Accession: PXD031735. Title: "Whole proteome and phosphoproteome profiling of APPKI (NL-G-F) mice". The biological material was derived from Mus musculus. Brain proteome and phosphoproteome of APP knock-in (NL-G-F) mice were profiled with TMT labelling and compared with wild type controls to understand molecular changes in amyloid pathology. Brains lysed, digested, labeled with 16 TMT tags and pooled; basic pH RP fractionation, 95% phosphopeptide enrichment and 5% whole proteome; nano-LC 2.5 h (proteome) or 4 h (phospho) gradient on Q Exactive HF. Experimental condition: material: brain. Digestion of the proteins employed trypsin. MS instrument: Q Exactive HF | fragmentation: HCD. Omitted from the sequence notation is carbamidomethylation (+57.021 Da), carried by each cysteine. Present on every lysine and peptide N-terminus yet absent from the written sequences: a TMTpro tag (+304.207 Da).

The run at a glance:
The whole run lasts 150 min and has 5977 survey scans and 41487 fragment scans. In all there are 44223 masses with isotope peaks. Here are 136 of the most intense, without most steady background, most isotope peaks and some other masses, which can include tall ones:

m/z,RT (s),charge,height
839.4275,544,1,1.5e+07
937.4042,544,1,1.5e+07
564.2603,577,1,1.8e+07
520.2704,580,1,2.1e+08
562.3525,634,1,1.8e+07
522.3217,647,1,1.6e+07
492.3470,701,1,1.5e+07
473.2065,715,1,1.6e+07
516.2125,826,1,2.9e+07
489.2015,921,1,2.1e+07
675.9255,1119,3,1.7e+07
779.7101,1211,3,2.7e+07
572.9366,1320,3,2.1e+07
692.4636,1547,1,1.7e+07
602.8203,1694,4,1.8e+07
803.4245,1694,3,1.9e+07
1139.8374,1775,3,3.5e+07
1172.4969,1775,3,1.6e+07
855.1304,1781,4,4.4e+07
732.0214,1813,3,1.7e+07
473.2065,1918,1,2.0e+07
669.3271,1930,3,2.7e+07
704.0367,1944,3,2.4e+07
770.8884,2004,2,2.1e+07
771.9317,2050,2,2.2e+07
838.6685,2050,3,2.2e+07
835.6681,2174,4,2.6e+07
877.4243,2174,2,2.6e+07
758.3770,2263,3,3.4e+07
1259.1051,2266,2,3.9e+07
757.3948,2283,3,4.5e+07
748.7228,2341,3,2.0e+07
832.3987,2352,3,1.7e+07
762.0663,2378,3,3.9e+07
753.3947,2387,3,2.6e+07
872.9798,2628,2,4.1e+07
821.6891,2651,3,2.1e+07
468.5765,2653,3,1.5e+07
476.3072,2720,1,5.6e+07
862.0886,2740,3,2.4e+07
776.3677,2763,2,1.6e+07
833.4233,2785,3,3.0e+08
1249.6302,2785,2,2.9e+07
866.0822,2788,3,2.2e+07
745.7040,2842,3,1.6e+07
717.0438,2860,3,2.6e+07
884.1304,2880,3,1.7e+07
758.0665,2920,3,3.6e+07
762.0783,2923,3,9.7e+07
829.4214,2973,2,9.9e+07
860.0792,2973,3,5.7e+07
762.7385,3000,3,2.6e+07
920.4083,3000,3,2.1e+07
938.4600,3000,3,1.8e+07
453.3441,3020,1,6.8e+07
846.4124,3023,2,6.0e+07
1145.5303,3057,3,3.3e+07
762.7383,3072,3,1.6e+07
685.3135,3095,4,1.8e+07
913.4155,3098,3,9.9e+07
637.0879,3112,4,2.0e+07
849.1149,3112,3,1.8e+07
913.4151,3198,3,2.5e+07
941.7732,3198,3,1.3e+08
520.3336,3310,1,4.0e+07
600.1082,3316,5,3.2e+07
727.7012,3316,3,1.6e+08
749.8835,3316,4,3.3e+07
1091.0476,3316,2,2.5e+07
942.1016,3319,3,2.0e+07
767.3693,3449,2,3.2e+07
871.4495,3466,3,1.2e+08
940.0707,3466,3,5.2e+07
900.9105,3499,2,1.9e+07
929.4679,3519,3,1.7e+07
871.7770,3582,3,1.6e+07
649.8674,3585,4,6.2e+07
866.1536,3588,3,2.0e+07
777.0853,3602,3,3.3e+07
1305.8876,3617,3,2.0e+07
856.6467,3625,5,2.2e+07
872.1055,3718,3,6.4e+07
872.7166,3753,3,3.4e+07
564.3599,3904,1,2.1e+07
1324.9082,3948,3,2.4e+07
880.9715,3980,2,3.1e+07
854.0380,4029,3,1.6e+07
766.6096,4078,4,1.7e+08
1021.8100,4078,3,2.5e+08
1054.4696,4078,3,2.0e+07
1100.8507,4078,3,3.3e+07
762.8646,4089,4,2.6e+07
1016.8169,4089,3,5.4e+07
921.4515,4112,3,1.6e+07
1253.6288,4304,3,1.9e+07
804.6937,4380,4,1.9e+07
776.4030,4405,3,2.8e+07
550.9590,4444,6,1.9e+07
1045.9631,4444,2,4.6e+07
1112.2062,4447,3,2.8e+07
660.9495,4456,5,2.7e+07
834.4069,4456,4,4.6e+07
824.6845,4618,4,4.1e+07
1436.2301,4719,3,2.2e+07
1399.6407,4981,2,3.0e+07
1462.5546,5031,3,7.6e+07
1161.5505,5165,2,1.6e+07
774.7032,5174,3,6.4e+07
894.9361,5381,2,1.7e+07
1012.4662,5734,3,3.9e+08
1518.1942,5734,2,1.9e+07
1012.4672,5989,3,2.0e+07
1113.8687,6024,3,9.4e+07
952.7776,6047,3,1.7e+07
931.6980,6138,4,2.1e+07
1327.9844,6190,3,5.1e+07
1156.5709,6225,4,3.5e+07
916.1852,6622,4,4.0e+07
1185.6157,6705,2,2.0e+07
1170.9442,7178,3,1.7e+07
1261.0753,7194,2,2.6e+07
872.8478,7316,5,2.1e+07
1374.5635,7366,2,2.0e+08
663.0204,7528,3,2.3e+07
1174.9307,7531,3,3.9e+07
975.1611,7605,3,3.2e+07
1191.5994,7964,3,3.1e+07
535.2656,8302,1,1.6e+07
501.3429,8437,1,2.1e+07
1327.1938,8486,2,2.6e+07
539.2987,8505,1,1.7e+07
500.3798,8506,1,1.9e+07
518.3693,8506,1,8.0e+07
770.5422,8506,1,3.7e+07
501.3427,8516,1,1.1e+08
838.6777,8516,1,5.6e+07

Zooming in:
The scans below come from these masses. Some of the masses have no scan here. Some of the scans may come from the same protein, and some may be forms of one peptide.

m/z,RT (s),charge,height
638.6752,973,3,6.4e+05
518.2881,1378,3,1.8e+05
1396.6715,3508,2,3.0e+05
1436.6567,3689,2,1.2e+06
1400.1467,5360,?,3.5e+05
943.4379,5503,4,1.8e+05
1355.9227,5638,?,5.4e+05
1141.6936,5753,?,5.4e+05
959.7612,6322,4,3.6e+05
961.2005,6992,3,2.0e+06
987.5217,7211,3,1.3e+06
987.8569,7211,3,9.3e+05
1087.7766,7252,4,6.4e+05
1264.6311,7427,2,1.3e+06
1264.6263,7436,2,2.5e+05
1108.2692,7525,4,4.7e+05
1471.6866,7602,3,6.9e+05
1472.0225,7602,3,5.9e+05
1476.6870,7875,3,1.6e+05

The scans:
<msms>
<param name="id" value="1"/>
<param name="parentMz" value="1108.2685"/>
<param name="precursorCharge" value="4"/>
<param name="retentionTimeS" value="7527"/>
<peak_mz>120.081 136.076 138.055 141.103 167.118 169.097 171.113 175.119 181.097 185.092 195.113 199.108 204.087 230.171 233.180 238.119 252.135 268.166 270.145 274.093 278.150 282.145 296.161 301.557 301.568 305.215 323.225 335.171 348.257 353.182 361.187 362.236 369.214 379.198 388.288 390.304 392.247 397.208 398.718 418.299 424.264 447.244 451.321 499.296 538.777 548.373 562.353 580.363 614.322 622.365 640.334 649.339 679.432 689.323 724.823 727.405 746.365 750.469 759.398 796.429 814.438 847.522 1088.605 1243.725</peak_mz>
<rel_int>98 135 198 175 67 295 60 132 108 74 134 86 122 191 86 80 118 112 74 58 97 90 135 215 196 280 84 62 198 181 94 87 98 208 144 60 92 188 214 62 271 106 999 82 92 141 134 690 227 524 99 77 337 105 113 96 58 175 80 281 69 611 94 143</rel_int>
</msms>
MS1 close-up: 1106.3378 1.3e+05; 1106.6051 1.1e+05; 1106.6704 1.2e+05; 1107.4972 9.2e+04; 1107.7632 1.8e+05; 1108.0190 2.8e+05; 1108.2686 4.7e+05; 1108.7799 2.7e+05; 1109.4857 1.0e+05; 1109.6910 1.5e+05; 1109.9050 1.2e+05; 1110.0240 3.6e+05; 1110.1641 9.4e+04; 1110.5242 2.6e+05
Fragment annotation:
mz,ion
451.321,y1
580.363,y2
679.432,y3
750.469,y4
847.522,y5
424.264,y5(2+)
1243.725,y9
622.365,y9(2+)
362.236,b1
499.296,b2
614.322,b3
727.405,b4
689.323,b10(2+)
562.353,y2-18
796.429,b5-98
398.718,b5-98(2+)
447.244,b6-98(2+)
640.334,b10-98(2+)
141.103,internal PA-28
167.118,internal PP-28
169.097,internal PA
171.113,internal AV
181.097,internal PT-18
195.113,internal PP
199.108,internal PT
252.135,internal TPA-18
268.166,internal PAV
270.145,internal TPA
278.150,internal PPT-18
296.161,internal PPT
369.214,internal PLAS
397.208,internal PPTT
136.076,imm Y
305.215,cleaved tag
First choice: GHDLS(+79.97)PLASDILTNTS(+79.97)GSM(+15.99)DEGDDYLPPTTPAVEK with an M+2 precursor
Confidence: very low
Not ruled out: GHDLS(+79.97)PLASDILT(+79.97)NTSGSM(+15.99)DEGDDYLPPTTPAVEK with an M+2 precursor (very low); GHDLS(+79.97)PLASDILTNTSGS(+79.97)M(+15.99)DEGDDYLPPTTPAVEK with an M+2 precursor (very low); GHDLS(+79.97)PLASDILTNT(+79.97)SGSM(+15.99)DEGDDYLPPTTPAVEK with an M+2 precursor (very low)
Localization is not certain.
From: Microtubule-associated protein 2 (Map2, P20357), if the peptide is right

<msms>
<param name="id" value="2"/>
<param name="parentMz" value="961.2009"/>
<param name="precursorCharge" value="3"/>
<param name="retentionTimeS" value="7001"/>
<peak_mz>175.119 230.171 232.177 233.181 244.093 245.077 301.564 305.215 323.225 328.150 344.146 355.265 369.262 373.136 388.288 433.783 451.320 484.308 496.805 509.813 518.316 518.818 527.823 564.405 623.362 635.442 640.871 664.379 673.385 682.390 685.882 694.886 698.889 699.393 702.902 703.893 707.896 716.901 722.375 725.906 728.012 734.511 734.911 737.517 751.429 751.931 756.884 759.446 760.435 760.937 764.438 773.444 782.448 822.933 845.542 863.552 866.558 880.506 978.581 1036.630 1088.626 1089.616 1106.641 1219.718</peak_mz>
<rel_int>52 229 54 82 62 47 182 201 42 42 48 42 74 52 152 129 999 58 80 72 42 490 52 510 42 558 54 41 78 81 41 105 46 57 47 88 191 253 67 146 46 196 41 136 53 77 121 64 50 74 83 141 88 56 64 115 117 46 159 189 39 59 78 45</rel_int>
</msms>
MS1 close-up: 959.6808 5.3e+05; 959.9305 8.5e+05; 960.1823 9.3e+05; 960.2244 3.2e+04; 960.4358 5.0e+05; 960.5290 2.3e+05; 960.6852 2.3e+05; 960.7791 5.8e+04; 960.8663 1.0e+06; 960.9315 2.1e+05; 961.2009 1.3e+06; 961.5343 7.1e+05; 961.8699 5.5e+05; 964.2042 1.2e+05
Fragment annotation:
mz,ion
451.320,y1
564.405,y2
635.442,y3
734.511,y4
863.552,y5
978.581,y6
1106.641,y7
1219.718,y8
737.517,b1
369.262,b1(2+)
866.558,b2
433.783,b2(2+)
484.308,b3(2+)
845.542,y5-18
1088.626,y7-18
1089.616,y7-17
1036.630,b4-98
518.818,b4-98(2+)
682.390,b7-98(2+)
722.375,b7-18(2+)
725.906,b8-98(2+)
782.448,b9-98(2+)
244.093,internal QD
245.077,internal DE
328.150,internal PET
344.146,internal DEV
373.136,internal QDE
305.215,cleaved tag
First choice: KETS(+79.97)PETSLIQDEVALK with an M+1 precursor
Confidence: medium
Not ruled out: KETSPET(+79.97)SLIQDEVALK with an M+1 precursor (very low)
Localization is not certain.
From: Microtubule-associated protein 2 (Map2, P20357)

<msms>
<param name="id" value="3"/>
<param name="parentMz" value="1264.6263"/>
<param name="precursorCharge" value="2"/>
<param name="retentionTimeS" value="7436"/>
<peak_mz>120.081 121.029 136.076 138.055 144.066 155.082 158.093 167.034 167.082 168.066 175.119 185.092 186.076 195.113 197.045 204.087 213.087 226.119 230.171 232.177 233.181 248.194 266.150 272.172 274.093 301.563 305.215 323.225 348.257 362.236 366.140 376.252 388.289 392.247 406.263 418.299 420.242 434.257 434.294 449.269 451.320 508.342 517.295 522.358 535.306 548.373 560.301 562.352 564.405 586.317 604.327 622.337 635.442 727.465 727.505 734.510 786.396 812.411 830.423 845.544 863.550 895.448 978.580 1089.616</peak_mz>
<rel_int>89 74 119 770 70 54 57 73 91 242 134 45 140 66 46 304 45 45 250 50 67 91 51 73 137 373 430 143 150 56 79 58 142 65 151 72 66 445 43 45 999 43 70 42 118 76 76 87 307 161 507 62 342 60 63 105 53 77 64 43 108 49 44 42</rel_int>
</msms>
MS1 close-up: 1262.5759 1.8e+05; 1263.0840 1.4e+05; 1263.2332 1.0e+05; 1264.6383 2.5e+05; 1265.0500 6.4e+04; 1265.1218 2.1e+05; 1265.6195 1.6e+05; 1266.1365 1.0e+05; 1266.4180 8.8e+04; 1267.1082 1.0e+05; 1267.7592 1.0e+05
Fragment annotation:
mz,ion
451.320,y1
564.405,y2
635.442,y3
734.510,y4
863.550,y5
978.580,y6
434.257,b1
535.306,b2
434.294,y1-17
845.544,y5-18
1089.616,y7-17
517.295,b2-18
604.327,b3-98
830.423,b5-98
406.263,a1
305.215,cleaved tag
First choice: ETS(+79.97)PETS(+79.97)LIQDEVALK
Confidence: very low
Not ruled out: ETS(+79.97)PET(+79.97)SLIQDEVALK (very low); ETSPET(+79.97)S(+79.97)LIQDEVALK (very low)
Localization is not certain.
From: Microtubule-associated protein 2 (Map2, P20357)

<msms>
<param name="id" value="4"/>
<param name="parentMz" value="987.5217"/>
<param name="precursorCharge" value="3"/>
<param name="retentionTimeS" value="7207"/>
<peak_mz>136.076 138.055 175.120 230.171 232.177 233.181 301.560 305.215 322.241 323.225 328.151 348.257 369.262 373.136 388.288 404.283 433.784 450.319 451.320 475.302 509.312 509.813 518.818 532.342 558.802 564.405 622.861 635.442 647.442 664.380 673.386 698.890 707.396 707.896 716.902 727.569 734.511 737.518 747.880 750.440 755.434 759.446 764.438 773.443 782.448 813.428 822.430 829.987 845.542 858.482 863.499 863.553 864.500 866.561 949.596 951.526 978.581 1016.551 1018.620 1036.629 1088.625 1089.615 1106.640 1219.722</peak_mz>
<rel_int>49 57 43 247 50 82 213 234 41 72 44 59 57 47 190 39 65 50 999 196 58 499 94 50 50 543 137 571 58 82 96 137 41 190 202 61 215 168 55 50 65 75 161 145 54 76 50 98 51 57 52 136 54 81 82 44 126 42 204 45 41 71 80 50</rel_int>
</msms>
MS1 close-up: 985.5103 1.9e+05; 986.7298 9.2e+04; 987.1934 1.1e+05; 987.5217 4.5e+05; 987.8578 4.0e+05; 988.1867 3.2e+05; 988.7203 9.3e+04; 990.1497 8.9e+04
Fragment annotation:
mz,ion
451.320,y1
564.405,y2
635.442,y3
734.511,y4
863.553,y5
978.581,y6
1106.640,y7
1219.722,y8
737.518,b1
369.262,b1(2+)
866.561,b2
433.784,b2(2+)
845.542,y5-18
1088.625,y7-18
1089.615,y7-17
949.596,b3-98
475.302,b3-98(2+)
1036.629,b4-98
518.818,b4-98(2+)
558.802,b4-18(2+)
822.430,b9-98(2+)
328.151,internal PET
373.136,internal QDE
305.215,cleaved tag
First choice: KET(+79.97)SPETS(+79.97)LIQDEVALK
Confidence: low
Not ruled out: KET(+79.97)SPET(+79.97)SLIQDEVALK (very low); KET(+79.97)S(+79.97)PETSLIQDEVALK (very low)
Localization is not certain.
From: Microtubule-associated protein 2 (Map2, P20357)

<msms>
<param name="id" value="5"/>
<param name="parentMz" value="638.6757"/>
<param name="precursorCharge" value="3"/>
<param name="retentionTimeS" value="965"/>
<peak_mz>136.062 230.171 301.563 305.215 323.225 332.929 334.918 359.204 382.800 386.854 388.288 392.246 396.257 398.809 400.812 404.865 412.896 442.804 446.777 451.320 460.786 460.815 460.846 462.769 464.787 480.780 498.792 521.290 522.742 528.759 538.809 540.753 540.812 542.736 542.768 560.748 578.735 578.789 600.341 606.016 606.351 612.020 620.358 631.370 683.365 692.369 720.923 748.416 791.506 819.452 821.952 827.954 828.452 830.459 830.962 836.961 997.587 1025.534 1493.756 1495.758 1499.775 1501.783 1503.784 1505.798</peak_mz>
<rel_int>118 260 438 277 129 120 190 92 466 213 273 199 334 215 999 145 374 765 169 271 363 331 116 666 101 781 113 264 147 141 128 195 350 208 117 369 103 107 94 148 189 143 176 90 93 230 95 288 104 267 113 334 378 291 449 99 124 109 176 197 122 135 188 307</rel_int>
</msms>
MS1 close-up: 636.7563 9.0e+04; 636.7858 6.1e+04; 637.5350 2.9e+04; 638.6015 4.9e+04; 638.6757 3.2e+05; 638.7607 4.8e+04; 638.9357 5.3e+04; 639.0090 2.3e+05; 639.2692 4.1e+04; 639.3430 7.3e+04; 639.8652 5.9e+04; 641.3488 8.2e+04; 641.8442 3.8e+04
Fragment annotation:
mz,ion
451.320,y1
791.506,y4
396.257,y4(2+)
392.246,b1
521.290,b2
620.358,b3
748.416,b4
819.452,b5
997.587,y6-98
1025.534,b7-98
683.365,b10-98(2+)
606.016,precursor-98(3+)
305.215,cleaved tag
606.351,precursor-98(3+) isotope
First choice: SEVQAHS(+79.97)PSRK
Confidence: high
From: Microtubule-associated protein 2 (Map2, P20357)

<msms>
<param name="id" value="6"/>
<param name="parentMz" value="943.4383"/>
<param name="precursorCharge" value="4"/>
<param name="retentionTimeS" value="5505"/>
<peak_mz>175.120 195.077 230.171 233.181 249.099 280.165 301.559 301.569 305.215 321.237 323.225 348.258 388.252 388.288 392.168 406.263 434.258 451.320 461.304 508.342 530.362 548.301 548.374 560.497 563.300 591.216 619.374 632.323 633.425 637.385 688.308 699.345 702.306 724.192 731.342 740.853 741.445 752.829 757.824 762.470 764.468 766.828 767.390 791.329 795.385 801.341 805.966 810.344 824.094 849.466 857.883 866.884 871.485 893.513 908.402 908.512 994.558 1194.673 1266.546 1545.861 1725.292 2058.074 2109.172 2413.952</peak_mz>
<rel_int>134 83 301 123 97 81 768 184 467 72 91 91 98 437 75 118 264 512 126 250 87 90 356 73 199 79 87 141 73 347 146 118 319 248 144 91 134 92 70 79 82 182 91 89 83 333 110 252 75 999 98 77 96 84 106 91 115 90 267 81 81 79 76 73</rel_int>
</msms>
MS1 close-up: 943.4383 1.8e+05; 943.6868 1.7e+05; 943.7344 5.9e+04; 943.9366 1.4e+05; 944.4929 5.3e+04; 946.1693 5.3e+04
Fragment annotation:
mz,ion
451.320,y1
508.342,y2
637.385,y3
849.466,y5
741.445,y8(2+)
805.966,y9(2+)
871.485,y10(2+)
434.258,b1
563.300,b2
619.374,y3-18
632.323,b3-98
795.385,b4-98
406.263,a1
702.306,a3
633.425,internal SLK
762.470,internal ESLK
305.215,cleaved tag
First choice: EES(+79.97)YES(+79.97)SGEHESLTMESLKPDEGK
Confidence: very low
Not ruled out: EES(+79.97)YESS(+79.97)GEHESLTMESLKPDEGK (very low); EES(+79.97)YESSGEHES(+79.97)LTMESLKPDEGK (very low); EES(+79.97)YESSGEHESLT(+79.97)MESLKPDEGK (very low)
Localization is not certain.
From: Microtubule-associated protein 2 (Map2, P20357), if the peptide is right

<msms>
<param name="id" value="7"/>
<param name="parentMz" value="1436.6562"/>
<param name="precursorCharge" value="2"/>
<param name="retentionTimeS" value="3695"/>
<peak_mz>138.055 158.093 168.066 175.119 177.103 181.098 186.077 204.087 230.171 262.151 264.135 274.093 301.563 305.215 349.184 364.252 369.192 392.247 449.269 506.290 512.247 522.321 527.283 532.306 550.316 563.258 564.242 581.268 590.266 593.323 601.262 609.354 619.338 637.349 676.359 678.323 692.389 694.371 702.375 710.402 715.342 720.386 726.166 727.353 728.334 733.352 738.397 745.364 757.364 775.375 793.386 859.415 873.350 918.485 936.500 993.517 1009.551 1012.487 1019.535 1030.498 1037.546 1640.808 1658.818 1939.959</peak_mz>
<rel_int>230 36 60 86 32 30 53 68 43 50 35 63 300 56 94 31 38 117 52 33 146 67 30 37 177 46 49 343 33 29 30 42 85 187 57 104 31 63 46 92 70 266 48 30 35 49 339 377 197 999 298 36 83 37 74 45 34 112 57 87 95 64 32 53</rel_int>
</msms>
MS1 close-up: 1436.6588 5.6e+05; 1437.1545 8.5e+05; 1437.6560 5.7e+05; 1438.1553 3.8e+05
Fragment annotation:
mz,ion
175.119,y1
262.151,y2
349.184,y3
512.247,y4
873.350,y7
392.247,b1
449.269,b2
550.316,b3
637.349,b4
738.397,b5
936.500,b7
1037.546,b8
158.093,y1-17
581.268,y5-98
678.323,y6-98
775.375,y7-98
1030.498,y10-98
532.306,b3-18
619.338,b4-18
720.386,b5-18
918.485,b7-18
1019.535,b8-18
364.252,a1
522.321,a3
609.354,a4
710.402,a5
1009.551,a8
527.283,internal PGSTAI
305.215,cleaved tag
First choice: SGTSTPTTPGSTAIT(+79.97)PGTPPS(+79.97)YSSR
Confidence: low
Not ruled out: SGTSTPTTPGS(+79.97)TAITPGTPPS(+79.97)YSSR (very low); SGTSTPTTPGST(+79.97)AITPGTPPS(+79.97)YSSR (very low)
Localization is not certain.
From: Microtubule-associated protein 2 (Map2, P20357)

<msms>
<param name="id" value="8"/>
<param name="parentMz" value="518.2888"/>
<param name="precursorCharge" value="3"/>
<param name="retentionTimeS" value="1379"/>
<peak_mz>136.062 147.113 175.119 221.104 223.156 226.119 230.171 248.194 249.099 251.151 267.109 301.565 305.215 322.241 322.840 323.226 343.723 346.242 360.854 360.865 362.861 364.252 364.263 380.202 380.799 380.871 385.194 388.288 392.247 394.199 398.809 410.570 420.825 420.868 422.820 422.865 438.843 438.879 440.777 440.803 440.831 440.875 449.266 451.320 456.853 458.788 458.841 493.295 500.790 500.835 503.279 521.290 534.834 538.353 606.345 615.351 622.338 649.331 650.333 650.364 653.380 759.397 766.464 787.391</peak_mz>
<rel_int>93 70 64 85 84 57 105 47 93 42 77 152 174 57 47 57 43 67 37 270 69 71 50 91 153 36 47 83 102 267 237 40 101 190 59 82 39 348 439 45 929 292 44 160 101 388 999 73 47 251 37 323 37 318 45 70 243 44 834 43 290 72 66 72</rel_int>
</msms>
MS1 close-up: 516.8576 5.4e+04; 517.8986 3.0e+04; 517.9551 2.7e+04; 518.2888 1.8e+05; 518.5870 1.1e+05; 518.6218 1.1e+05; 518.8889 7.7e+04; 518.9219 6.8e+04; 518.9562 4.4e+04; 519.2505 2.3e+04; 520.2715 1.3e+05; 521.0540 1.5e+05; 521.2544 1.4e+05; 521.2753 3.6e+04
Fragment annotation:
mz,ion
451.320,y1
538.353,y2
653.380,y3
766.464,y4
392.247,b1
521.290,b2
650.333,b3
787.391,b4
394.199,b4(2+)
503.279,b2-18
385.194,b4-18(2+)
364.252,a1
493.295,a2
622.338,a3
759.397,a4
305.215,cleaved tag
First choice: SEEHIDSK
Confidence: high
From: Microtubule-associated protein 2 (Map2, P20357)

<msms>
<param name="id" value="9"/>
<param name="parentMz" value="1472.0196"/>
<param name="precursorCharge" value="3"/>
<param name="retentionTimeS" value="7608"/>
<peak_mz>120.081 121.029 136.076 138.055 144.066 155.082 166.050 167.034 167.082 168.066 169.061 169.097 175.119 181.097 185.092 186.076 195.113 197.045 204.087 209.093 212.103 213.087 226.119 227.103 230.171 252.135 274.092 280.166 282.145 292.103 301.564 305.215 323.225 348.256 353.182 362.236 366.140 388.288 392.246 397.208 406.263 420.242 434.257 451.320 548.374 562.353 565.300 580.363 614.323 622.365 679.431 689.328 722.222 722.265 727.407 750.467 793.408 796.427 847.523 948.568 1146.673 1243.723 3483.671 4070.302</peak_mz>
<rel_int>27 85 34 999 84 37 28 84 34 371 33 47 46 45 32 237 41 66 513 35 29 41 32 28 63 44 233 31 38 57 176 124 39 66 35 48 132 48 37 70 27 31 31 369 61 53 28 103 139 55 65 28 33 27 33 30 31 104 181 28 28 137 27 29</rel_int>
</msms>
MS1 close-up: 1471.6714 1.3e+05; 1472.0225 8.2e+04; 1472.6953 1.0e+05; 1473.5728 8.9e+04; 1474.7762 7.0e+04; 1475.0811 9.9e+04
Fragment annotation:
mz,ion
451.320,y1
580.363,y2
679.431,y3
750.467,y4
847.523,y5
948.568,y6
1146.673,y8
1243.723,y9
622.365,y9(2+)
362.236,b1
614.323,b3
727.407,b4
689.328,b10(2+)
562.353,y2-18
796.427,b5-98
793.408,b12-18(2+)
397.208,internal PPTT
565.300,internal PPTTPA
136.076,imm Y
305.215,cleaved tag
First choice: GHDLS(+79.97)PLASDILTNTS(+79.97)GSMDEGDDYLPPTTPAVEK with an M+2 precursor
Confidence: very low
Not ruled out: GHDLS(+79.97)PLASDILTNTSGS(+79.97)MDEGDDYLPPTTPAVEK with an M+2 precursor (very low); GHDLS(+79.97)PLAS(+79.97)DILTNTSGSMDEGDDYLPPTTPAVEK with an M+2 precursor (very low); GHDLS(+79.97)PLASDILTNT(+79.97)SGSMDEGDDYLPPTTPAVEK with an M+2 precursor (very low)
Localization is not certain.
From: Microtubule-associated protein 2 (Map2, P20357), if the peptide is right

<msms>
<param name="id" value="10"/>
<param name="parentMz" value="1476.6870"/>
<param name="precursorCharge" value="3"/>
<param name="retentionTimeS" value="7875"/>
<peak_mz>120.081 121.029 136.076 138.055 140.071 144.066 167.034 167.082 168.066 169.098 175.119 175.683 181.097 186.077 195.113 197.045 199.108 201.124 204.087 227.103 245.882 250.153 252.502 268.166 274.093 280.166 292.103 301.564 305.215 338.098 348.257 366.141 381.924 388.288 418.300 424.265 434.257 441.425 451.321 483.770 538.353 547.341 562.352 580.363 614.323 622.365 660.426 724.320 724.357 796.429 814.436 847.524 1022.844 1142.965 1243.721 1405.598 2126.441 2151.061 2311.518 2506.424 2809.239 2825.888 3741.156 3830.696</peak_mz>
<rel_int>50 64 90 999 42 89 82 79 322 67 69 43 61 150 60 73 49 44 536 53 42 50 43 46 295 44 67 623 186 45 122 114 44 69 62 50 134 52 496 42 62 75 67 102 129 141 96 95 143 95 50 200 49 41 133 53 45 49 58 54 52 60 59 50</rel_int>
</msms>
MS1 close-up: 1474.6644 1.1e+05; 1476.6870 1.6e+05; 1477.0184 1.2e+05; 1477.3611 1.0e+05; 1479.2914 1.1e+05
Fragment annotation: no assignments
First choice: not identified

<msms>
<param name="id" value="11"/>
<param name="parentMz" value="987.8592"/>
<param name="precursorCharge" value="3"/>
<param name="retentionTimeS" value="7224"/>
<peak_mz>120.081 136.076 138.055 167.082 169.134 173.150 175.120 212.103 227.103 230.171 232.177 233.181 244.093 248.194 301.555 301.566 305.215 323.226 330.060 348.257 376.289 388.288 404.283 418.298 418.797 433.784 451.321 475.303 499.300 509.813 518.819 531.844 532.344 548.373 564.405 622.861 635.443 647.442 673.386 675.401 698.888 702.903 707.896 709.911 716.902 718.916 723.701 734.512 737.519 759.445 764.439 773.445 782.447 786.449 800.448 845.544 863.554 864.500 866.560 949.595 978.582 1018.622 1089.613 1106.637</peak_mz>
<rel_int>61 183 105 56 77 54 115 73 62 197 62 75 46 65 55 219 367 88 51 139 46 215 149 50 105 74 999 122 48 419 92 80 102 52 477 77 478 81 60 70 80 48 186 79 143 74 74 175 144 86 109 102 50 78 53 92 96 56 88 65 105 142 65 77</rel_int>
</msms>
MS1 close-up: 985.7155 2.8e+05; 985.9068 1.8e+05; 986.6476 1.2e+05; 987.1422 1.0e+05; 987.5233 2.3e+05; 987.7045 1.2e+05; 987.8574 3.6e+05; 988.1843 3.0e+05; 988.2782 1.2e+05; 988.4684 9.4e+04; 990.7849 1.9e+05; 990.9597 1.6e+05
Fragment annotation:
mz,ion
451.321,y1
564.405,y2
635.443,y3
734.512,y4
863.554,y5
978.582,y6
1106.637,y7
737.519,b1
866.560,b2
433.784,b2(2+)
845.544,y5-18
1089.613,y7-17
949.595,b3-98
475.303,b3-98(2+)
518.819,b4-98(2+)
305.215,cleaved tag
First choice: KET(+79.97)SPETS(+79.97)LIQDEVALK with an M+1 precursor
Confidence: low
Not ruled out: KET(+79.97)SPET(+79.97)SLIQDEVALK with an M+1 precursor (very low); KET(+79.97)S(+79.97)PETSLIQDEVALK with an M+1 precursor (very low); KETS(+79.97)PETS(+79.97)LIQDEVALK with an M+1 precursor (very low)
Localization is not certain.
From: Microtubule-associated protein 2 (Map2, P20357)

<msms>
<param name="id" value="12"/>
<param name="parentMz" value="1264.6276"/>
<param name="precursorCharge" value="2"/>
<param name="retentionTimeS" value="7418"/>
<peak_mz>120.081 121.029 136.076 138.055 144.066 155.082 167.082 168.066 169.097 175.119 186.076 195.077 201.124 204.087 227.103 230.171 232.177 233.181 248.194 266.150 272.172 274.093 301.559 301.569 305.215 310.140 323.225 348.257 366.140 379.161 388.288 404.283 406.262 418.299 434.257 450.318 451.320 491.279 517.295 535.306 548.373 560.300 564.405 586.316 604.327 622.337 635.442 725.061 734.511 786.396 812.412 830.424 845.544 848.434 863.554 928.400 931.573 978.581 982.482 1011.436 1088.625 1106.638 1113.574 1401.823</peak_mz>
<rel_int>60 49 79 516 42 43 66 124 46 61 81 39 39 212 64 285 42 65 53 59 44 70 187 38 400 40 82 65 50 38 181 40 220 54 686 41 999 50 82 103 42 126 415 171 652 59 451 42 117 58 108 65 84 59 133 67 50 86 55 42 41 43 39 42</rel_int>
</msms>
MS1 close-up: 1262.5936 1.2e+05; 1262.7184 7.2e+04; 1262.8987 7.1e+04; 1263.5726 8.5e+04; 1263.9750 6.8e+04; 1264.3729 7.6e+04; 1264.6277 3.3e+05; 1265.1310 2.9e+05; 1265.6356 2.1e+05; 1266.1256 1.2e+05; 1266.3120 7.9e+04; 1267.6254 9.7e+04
Fragment annotation:
mz,ion
451.320,y1
564.405,y2
635.442,y3
734.511,y4
863.554,y5
978.581,y6
1106.638,y7
434.257,b1
535.306,b2
928.400,b5
845.544,y5-18
1088.625,y7-18
1401.823,y10-98
517.295,b2-18
604.327,b3-98
830.424,b5-98
1011.436,b6-18
406.262,a1
227.103,internal PE
305.215,cleaved tag
First choice: ETS(+79.97)PETS(+79.97)LIQDEVALK
Confidence: medium
Not ruled out: ETS(+79.97)PET(+79.97)SLIQDEVALK (very low); ETSPET(+79.97)S(+79.97)LIQDEVALK (very low)
Localization is not certain.
From: Microtubule-associated protein 2 (Map2, P20357)

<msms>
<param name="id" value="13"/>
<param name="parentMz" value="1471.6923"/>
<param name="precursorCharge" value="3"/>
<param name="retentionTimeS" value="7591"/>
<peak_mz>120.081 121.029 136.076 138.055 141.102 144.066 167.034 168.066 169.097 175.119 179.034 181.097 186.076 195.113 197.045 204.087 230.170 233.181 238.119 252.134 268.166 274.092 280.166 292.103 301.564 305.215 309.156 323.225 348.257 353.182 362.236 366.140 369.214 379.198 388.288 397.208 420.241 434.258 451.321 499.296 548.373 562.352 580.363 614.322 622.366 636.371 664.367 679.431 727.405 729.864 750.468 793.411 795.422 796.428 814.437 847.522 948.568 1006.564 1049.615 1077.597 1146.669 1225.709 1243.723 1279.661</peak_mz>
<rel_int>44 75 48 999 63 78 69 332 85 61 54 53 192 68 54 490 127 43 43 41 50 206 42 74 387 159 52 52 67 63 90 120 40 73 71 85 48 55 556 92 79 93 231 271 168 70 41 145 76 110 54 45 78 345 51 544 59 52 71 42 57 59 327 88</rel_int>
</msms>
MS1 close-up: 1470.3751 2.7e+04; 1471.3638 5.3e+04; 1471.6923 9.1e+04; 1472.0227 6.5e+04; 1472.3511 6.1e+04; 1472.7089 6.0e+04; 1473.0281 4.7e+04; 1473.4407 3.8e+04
Fragment annotation:
mz,ion
451.321,y1
580.363,y2
679.431,y3
750.468,y4
847.522,y5
948.568,y6
1049.615,y7
1146.669,y8
1243.723,y9
622.366,y9(2+)
362.236,b1
499.296,b2
614.322,b3
727.405,b4
562.352,y2-18
1225.709,y9-18
796.428,b5-98
1006.564,b7-98
1077.597,b8-98
1279.661,b10-98
141.102,internal PA-28
169.097,internal PA
195.113,internal PP
268.166,internal PAV
369.214,internal PLAS
397.208,internal PPTT
136.076,imm Y
305.215,cleaved tag
First choice: GHDLS(+79.97)PLASDILTNTS(+79.97)GSMDEGDDYLPPTTPAVEK with an M+1 precursor
Confidence: very low
Not ruled out: GHDLS(+79.97)PLASDILTNTSGS(+79.97)MDEGDDYLPPTTPAVEK with an M+1 precursor (very low); GHDLS(+79.97)PLASDILT(+79.97)NTSGSMDEGDDYLPPTTPAVEK with an M+1 precursor (very low); GHDLS(+79.97)PLASDILTNT(+79.97)SGSMDEGDDYLPPTTPAVEK with an M+1 precursor (very low)
Localization is not certain.
From: Microtubule-associated protein 2 (Map2, P20357), if the peptide is right

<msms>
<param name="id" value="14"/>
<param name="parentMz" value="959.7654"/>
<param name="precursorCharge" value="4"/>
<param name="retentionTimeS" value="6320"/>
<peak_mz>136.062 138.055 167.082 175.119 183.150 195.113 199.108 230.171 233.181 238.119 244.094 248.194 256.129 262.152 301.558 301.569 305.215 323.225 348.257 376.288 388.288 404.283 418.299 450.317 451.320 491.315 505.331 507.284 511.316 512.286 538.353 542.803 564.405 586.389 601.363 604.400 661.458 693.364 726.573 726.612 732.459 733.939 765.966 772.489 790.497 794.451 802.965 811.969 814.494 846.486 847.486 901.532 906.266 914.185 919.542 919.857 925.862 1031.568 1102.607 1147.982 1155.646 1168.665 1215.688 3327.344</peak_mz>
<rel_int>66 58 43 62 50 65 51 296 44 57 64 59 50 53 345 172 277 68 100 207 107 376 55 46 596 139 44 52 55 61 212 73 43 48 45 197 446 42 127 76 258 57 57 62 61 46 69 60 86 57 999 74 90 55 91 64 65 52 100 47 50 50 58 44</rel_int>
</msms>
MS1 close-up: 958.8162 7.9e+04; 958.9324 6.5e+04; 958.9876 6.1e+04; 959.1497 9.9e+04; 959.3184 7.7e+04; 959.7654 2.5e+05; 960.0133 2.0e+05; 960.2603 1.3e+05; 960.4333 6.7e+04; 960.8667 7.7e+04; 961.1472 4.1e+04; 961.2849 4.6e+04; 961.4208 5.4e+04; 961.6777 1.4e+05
Fragment annotation:
mz,ion
451.320,y1
564.405,y2
661.458,y3
790.497,y4
919.542,y5
733.939,y7(2+)
404.283,b1
491.315,b2
604.400,b3
732.459,b4
847.486,b5
1031.568,b7
1102.607,b8
1215.688,b9
772.489,y4-18
901.532,y5-18
811.969,y9-98(2+)
586.389,b3-18
376.288,a1
238.119,internal PSA-18
244.094,internal QD
256.129,internal PSA
305.215,cleaved tag
First choice: VSLQDPSALATS(+79.97)KESS(+79.97)KDEEPLK
Confidence: very low
Not ruled out: VSLQDPSALAT(+79.97)SKESS(+79.97)KDEEPLK (very low); VSLQDPSALATS(+79.97)KES(+79.97)SKDEEPLK (very low); VSLQDPSALAT(+79.97)SKES(+79.97)SKDEEPLK (very low)
Localization is not certain.
From: Microtubule-associated protein 2 (Map2, P20357)

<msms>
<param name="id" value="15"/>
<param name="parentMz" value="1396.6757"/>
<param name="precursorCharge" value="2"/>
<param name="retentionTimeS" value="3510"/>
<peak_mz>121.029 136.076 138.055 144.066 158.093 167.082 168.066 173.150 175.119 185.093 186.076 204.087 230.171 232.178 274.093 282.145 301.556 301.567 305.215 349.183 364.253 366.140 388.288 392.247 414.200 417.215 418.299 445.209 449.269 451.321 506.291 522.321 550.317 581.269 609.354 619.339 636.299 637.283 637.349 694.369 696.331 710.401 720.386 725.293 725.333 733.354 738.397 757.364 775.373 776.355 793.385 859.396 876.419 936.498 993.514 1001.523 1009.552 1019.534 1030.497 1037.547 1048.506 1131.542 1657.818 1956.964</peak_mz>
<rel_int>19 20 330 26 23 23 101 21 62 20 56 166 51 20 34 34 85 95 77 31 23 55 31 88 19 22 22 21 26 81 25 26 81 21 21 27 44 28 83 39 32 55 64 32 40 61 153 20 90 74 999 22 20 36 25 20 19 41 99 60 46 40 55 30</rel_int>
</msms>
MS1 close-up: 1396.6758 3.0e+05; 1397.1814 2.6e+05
Fragment annotation:
mz,ion
175.119,y1
349.183,y3
696.331,y6
793.385,y7
1048.506,y10
392.247,b1
449.269,b2
550.317,b3
637.349,b4
738.397,b5
936.498,b7
1037.547,b8
158.093,y1-17
581.269,y5-18
775.373,y7-18
776.355,y7-17
876.419,y8-18
1030.497,y10-18
1131.542,y11-98
1657.818,y17-98
1956.964,y20-98
619.339,b4-18
720.386,b5-18
1019.534,b8-18
364.253,a1
522.321,a3
609.354,a4
710.401,a5
1009.552,a8
167.082,internal PS-18
185.093,internal PS
282.145,internal PPS
366.140,internal AIT(+79.97)
414.200,internal PGSTA
445.209,internal PPSY
136.076,imm Y
305.215,cleaved tag
First choice: SGTSTPTTPGSTAIT(+79.97)PGTPPSYSSR
Confidence: low
Not ruled out: SGTSTPTTPGSTAITPGT(+79.97)PPSYSSR (very low)
Localization is not certain.
From: Microtubule-associated protein 2 (Map2, P20357)

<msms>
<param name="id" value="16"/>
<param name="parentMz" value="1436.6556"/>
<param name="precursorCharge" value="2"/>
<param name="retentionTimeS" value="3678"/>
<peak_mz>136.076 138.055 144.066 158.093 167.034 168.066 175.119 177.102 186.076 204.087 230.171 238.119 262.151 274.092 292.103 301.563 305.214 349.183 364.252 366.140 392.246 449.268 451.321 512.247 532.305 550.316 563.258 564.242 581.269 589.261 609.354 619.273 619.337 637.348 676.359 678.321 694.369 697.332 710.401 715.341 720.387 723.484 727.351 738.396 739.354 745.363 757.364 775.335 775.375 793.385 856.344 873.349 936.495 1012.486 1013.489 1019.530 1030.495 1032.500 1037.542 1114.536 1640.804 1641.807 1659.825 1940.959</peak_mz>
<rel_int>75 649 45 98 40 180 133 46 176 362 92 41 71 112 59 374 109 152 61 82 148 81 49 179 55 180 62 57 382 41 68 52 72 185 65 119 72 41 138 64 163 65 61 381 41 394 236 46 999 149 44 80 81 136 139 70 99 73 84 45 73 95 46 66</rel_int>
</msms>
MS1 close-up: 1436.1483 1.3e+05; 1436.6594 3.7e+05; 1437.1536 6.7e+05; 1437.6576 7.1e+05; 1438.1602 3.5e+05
Fragment annotation:
mz,ion
175.119,y1
262.151,y2
349.183,y3
512.247,y4
873.349,y7
392.246,b1
449.268,b2
550.316,b3
637.348,b4
738.396,b5
936.495,b7
1037.542,b8
158.093,y1-17
581.269,y5-98
678.321,y6-98
775.375,y7-98
1030.495,y10-98
532.305,b3-18
619.337,b4-18
720.387,b5-18
1019.530,b8-18
364.252,a1
609.354,a4
710.401,a5
366.140,internal AIT(+79.97)
136.076,imm Y
305.214,cleaved tag
First choice: SGTSTPTTPGSTAIT(+79.97)PGTPPS(+79.97)YSSR
Confidence: low
Not ruled out: SGTSTPTTPGS(+79.97)TAITPGTPPS(+79.97)YSSR (very low); SGTSTPTTPGST(+79.97)AITPGTPPS(+79.97)YSSR (very low); SGTSTPTT(+79.97)PGSTAITPGTPPS(+79.97)YSSR (very low)
Localization is not certain.
From: Microtubule-associated protein 2 (Map2, P20357)

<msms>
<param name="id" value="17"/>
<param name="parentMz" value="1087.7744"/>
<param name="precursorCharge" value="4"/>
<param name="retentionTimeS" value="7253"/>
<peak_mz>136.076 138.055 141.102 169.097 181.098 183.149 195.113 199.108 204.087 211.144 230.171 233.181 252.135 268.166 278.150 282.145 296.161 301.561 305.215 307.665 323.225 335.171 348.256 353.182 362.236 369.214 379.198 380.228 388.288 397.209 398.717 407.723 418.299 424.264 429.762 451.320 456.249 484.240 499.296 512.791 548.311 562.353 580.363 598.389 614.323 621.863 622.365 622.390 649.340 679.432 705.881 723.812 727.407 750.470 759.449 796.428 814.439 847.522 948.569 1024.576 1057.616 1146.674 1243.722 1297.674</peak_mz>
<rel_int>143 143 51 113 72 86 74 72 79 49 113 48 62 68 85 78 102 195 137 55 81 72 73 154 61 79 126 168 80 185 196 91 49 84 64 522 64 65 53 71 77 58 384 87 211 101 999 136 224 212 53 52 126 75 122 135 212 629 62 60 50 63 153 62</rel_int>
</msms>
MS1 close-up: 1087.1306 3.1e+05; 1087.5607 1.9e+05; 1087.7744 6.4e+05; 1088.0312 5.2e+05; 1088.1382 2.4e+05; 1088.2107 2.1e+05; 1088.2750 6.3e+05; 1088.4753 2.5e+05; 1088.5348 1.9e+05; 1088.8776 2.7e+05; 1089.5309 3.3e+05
Fragment annotation:
mz,ion
451.320,y1
580.363,y2
679.432,y3
750.470,y4
847.522,y5
424.264,y5(2+)
948.569,y6
1146.674,y8
1243.722,y9
622.365,y9(2+)
362.236,b1
499.296,b2
614.323,b3
307.665,b3(2+)
727.407,b4
814.439,b5
407.723,b5(2+)
456.249,b6(2+)
1024.576,b7
512.791,b7(2+)
548.311,b8(2+)
1297.674,b10
649.340,b10(2+)
705.881,b11(2+)
562.353,y2-18
796.428,b5-18
398.717,b5-18(2+)
141.102,internal PA-28
169.097,internal PA
181.098,internal PT-18
183.149,internal PL-28
195.113,internal PP
199.108,internal PT
211.144,internal PL
268.166,internal PAV
278.150,internal PPT-18
296.161,internal PPT
369.214,internal SPLA
397.209,internal PPTT
484.240,internal PLASD
136.076,imm Y
305.215,cleaved tag
First choice: GHDLSPLASDILTNTS(+79.97)GSM(+15.99)DEGDDYLPPTTPAVEK
Confidence: very low
Not ruled out: GHDLSPLASDILTNTSGS(+79.97)M(+15.99)DEGDDYLPPTTPAVEK (very low); GHDLSPLASDILT(+79.97)NTSGSM(+15.99)DEGDDYLPPTTPAVEK (very low); GHDLSPLASDILTNT(+79.97)SGSM(+15.99)DEGDDYLPPTTPAVEK (very low)
Localization is not certain.
From: Microtubule-associated protein 2 (Map2, P20357)

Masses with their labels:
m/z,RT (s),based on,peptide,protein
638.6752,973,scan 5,SEVQAHS(+79.97)PSRK,Map2
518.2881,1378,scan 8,SEEHIDSK,Map2
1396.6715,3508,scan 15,SGTSTPTTPGSTAIT(+79.97)PGTPPSYSSR (site uncertain),Map2
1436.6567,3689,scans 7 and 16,SGTSTPTTPGSTAIT(+79.97)PGTPPS(+79.97)YSSR (site uncertain),Map2
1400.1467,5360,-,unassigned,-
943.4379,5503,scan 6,EES(+79.97)YES(+79.97)SGEHESLTMESLKPDEGK (only a guess),"Map2, if the peptide is right"
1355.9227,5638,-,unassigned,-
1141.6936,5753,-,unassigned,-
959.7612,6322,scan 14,VSLQDPSALATS(+79.97)KESS(+79.97)KDEEPLK (site uncertain),Map2
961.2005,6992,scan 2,KETS(+79.97)PETSLIQDEVALK with an M+1 precursor (site uncertain),Map2
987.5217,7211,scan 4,KET(+79.97)SPETS(+79.97)LIQDEVALK (site uncertain),Map2
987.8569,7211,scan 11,KET(+79.97)SPETS(+79.97)LIQDEVALK with an M+1 precursor (site uncertain),Map2
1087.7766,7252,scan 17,GHDLSPLASDILTNTS(+79.97)GSM(+15.99)DEGDDYLPPTTPAVEK (site uncertain),Map2
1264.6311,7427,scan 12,ETS(+79.97)PETS(+79.97)LIQDEVALK (site uncertain),Map2
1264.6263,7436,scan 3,ETS(+79.97)PETS(+79.97)LIQDEVALK (site uncertain),Map2
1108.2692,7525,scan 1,GHDLS(+79.97)PLASDILTNTS(+79.97)GSM(+15.99)DEGDDYLPPTTPAVEK with an M+2 precursor (only a guess),"Map2, if the peptide is right"
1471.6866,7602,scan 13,GHDLS(+79.97)PLASDILTNTS(+79.97)GSMDEGDDYLPPTTPAVEK with an M+1 precursor (only a guess),"Map2, if the peptide is right"
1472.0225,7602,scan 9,GHDLS(+79.97)PLASDILTNTS(+79.97)GSMDEGDDYLPPTTPAVEK with an M+2 precursor (only a guess),"Map2, if the peptide is right"
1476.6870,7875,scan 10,unassigned,-

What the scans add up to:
- Scans 2, 3, 4, 5, 7, 8, 11, 12, 14, 15, 16 and 17: 7 peptides of Microtubule-associated protein 2 (Map2, P20357). These scans cover residues 350-372, 722-756, 969-976, 1158-1174, 1479-1489 and 1592-1616 of its 1828 residues. Scans 1, 6, 9 and 13 may belong here too.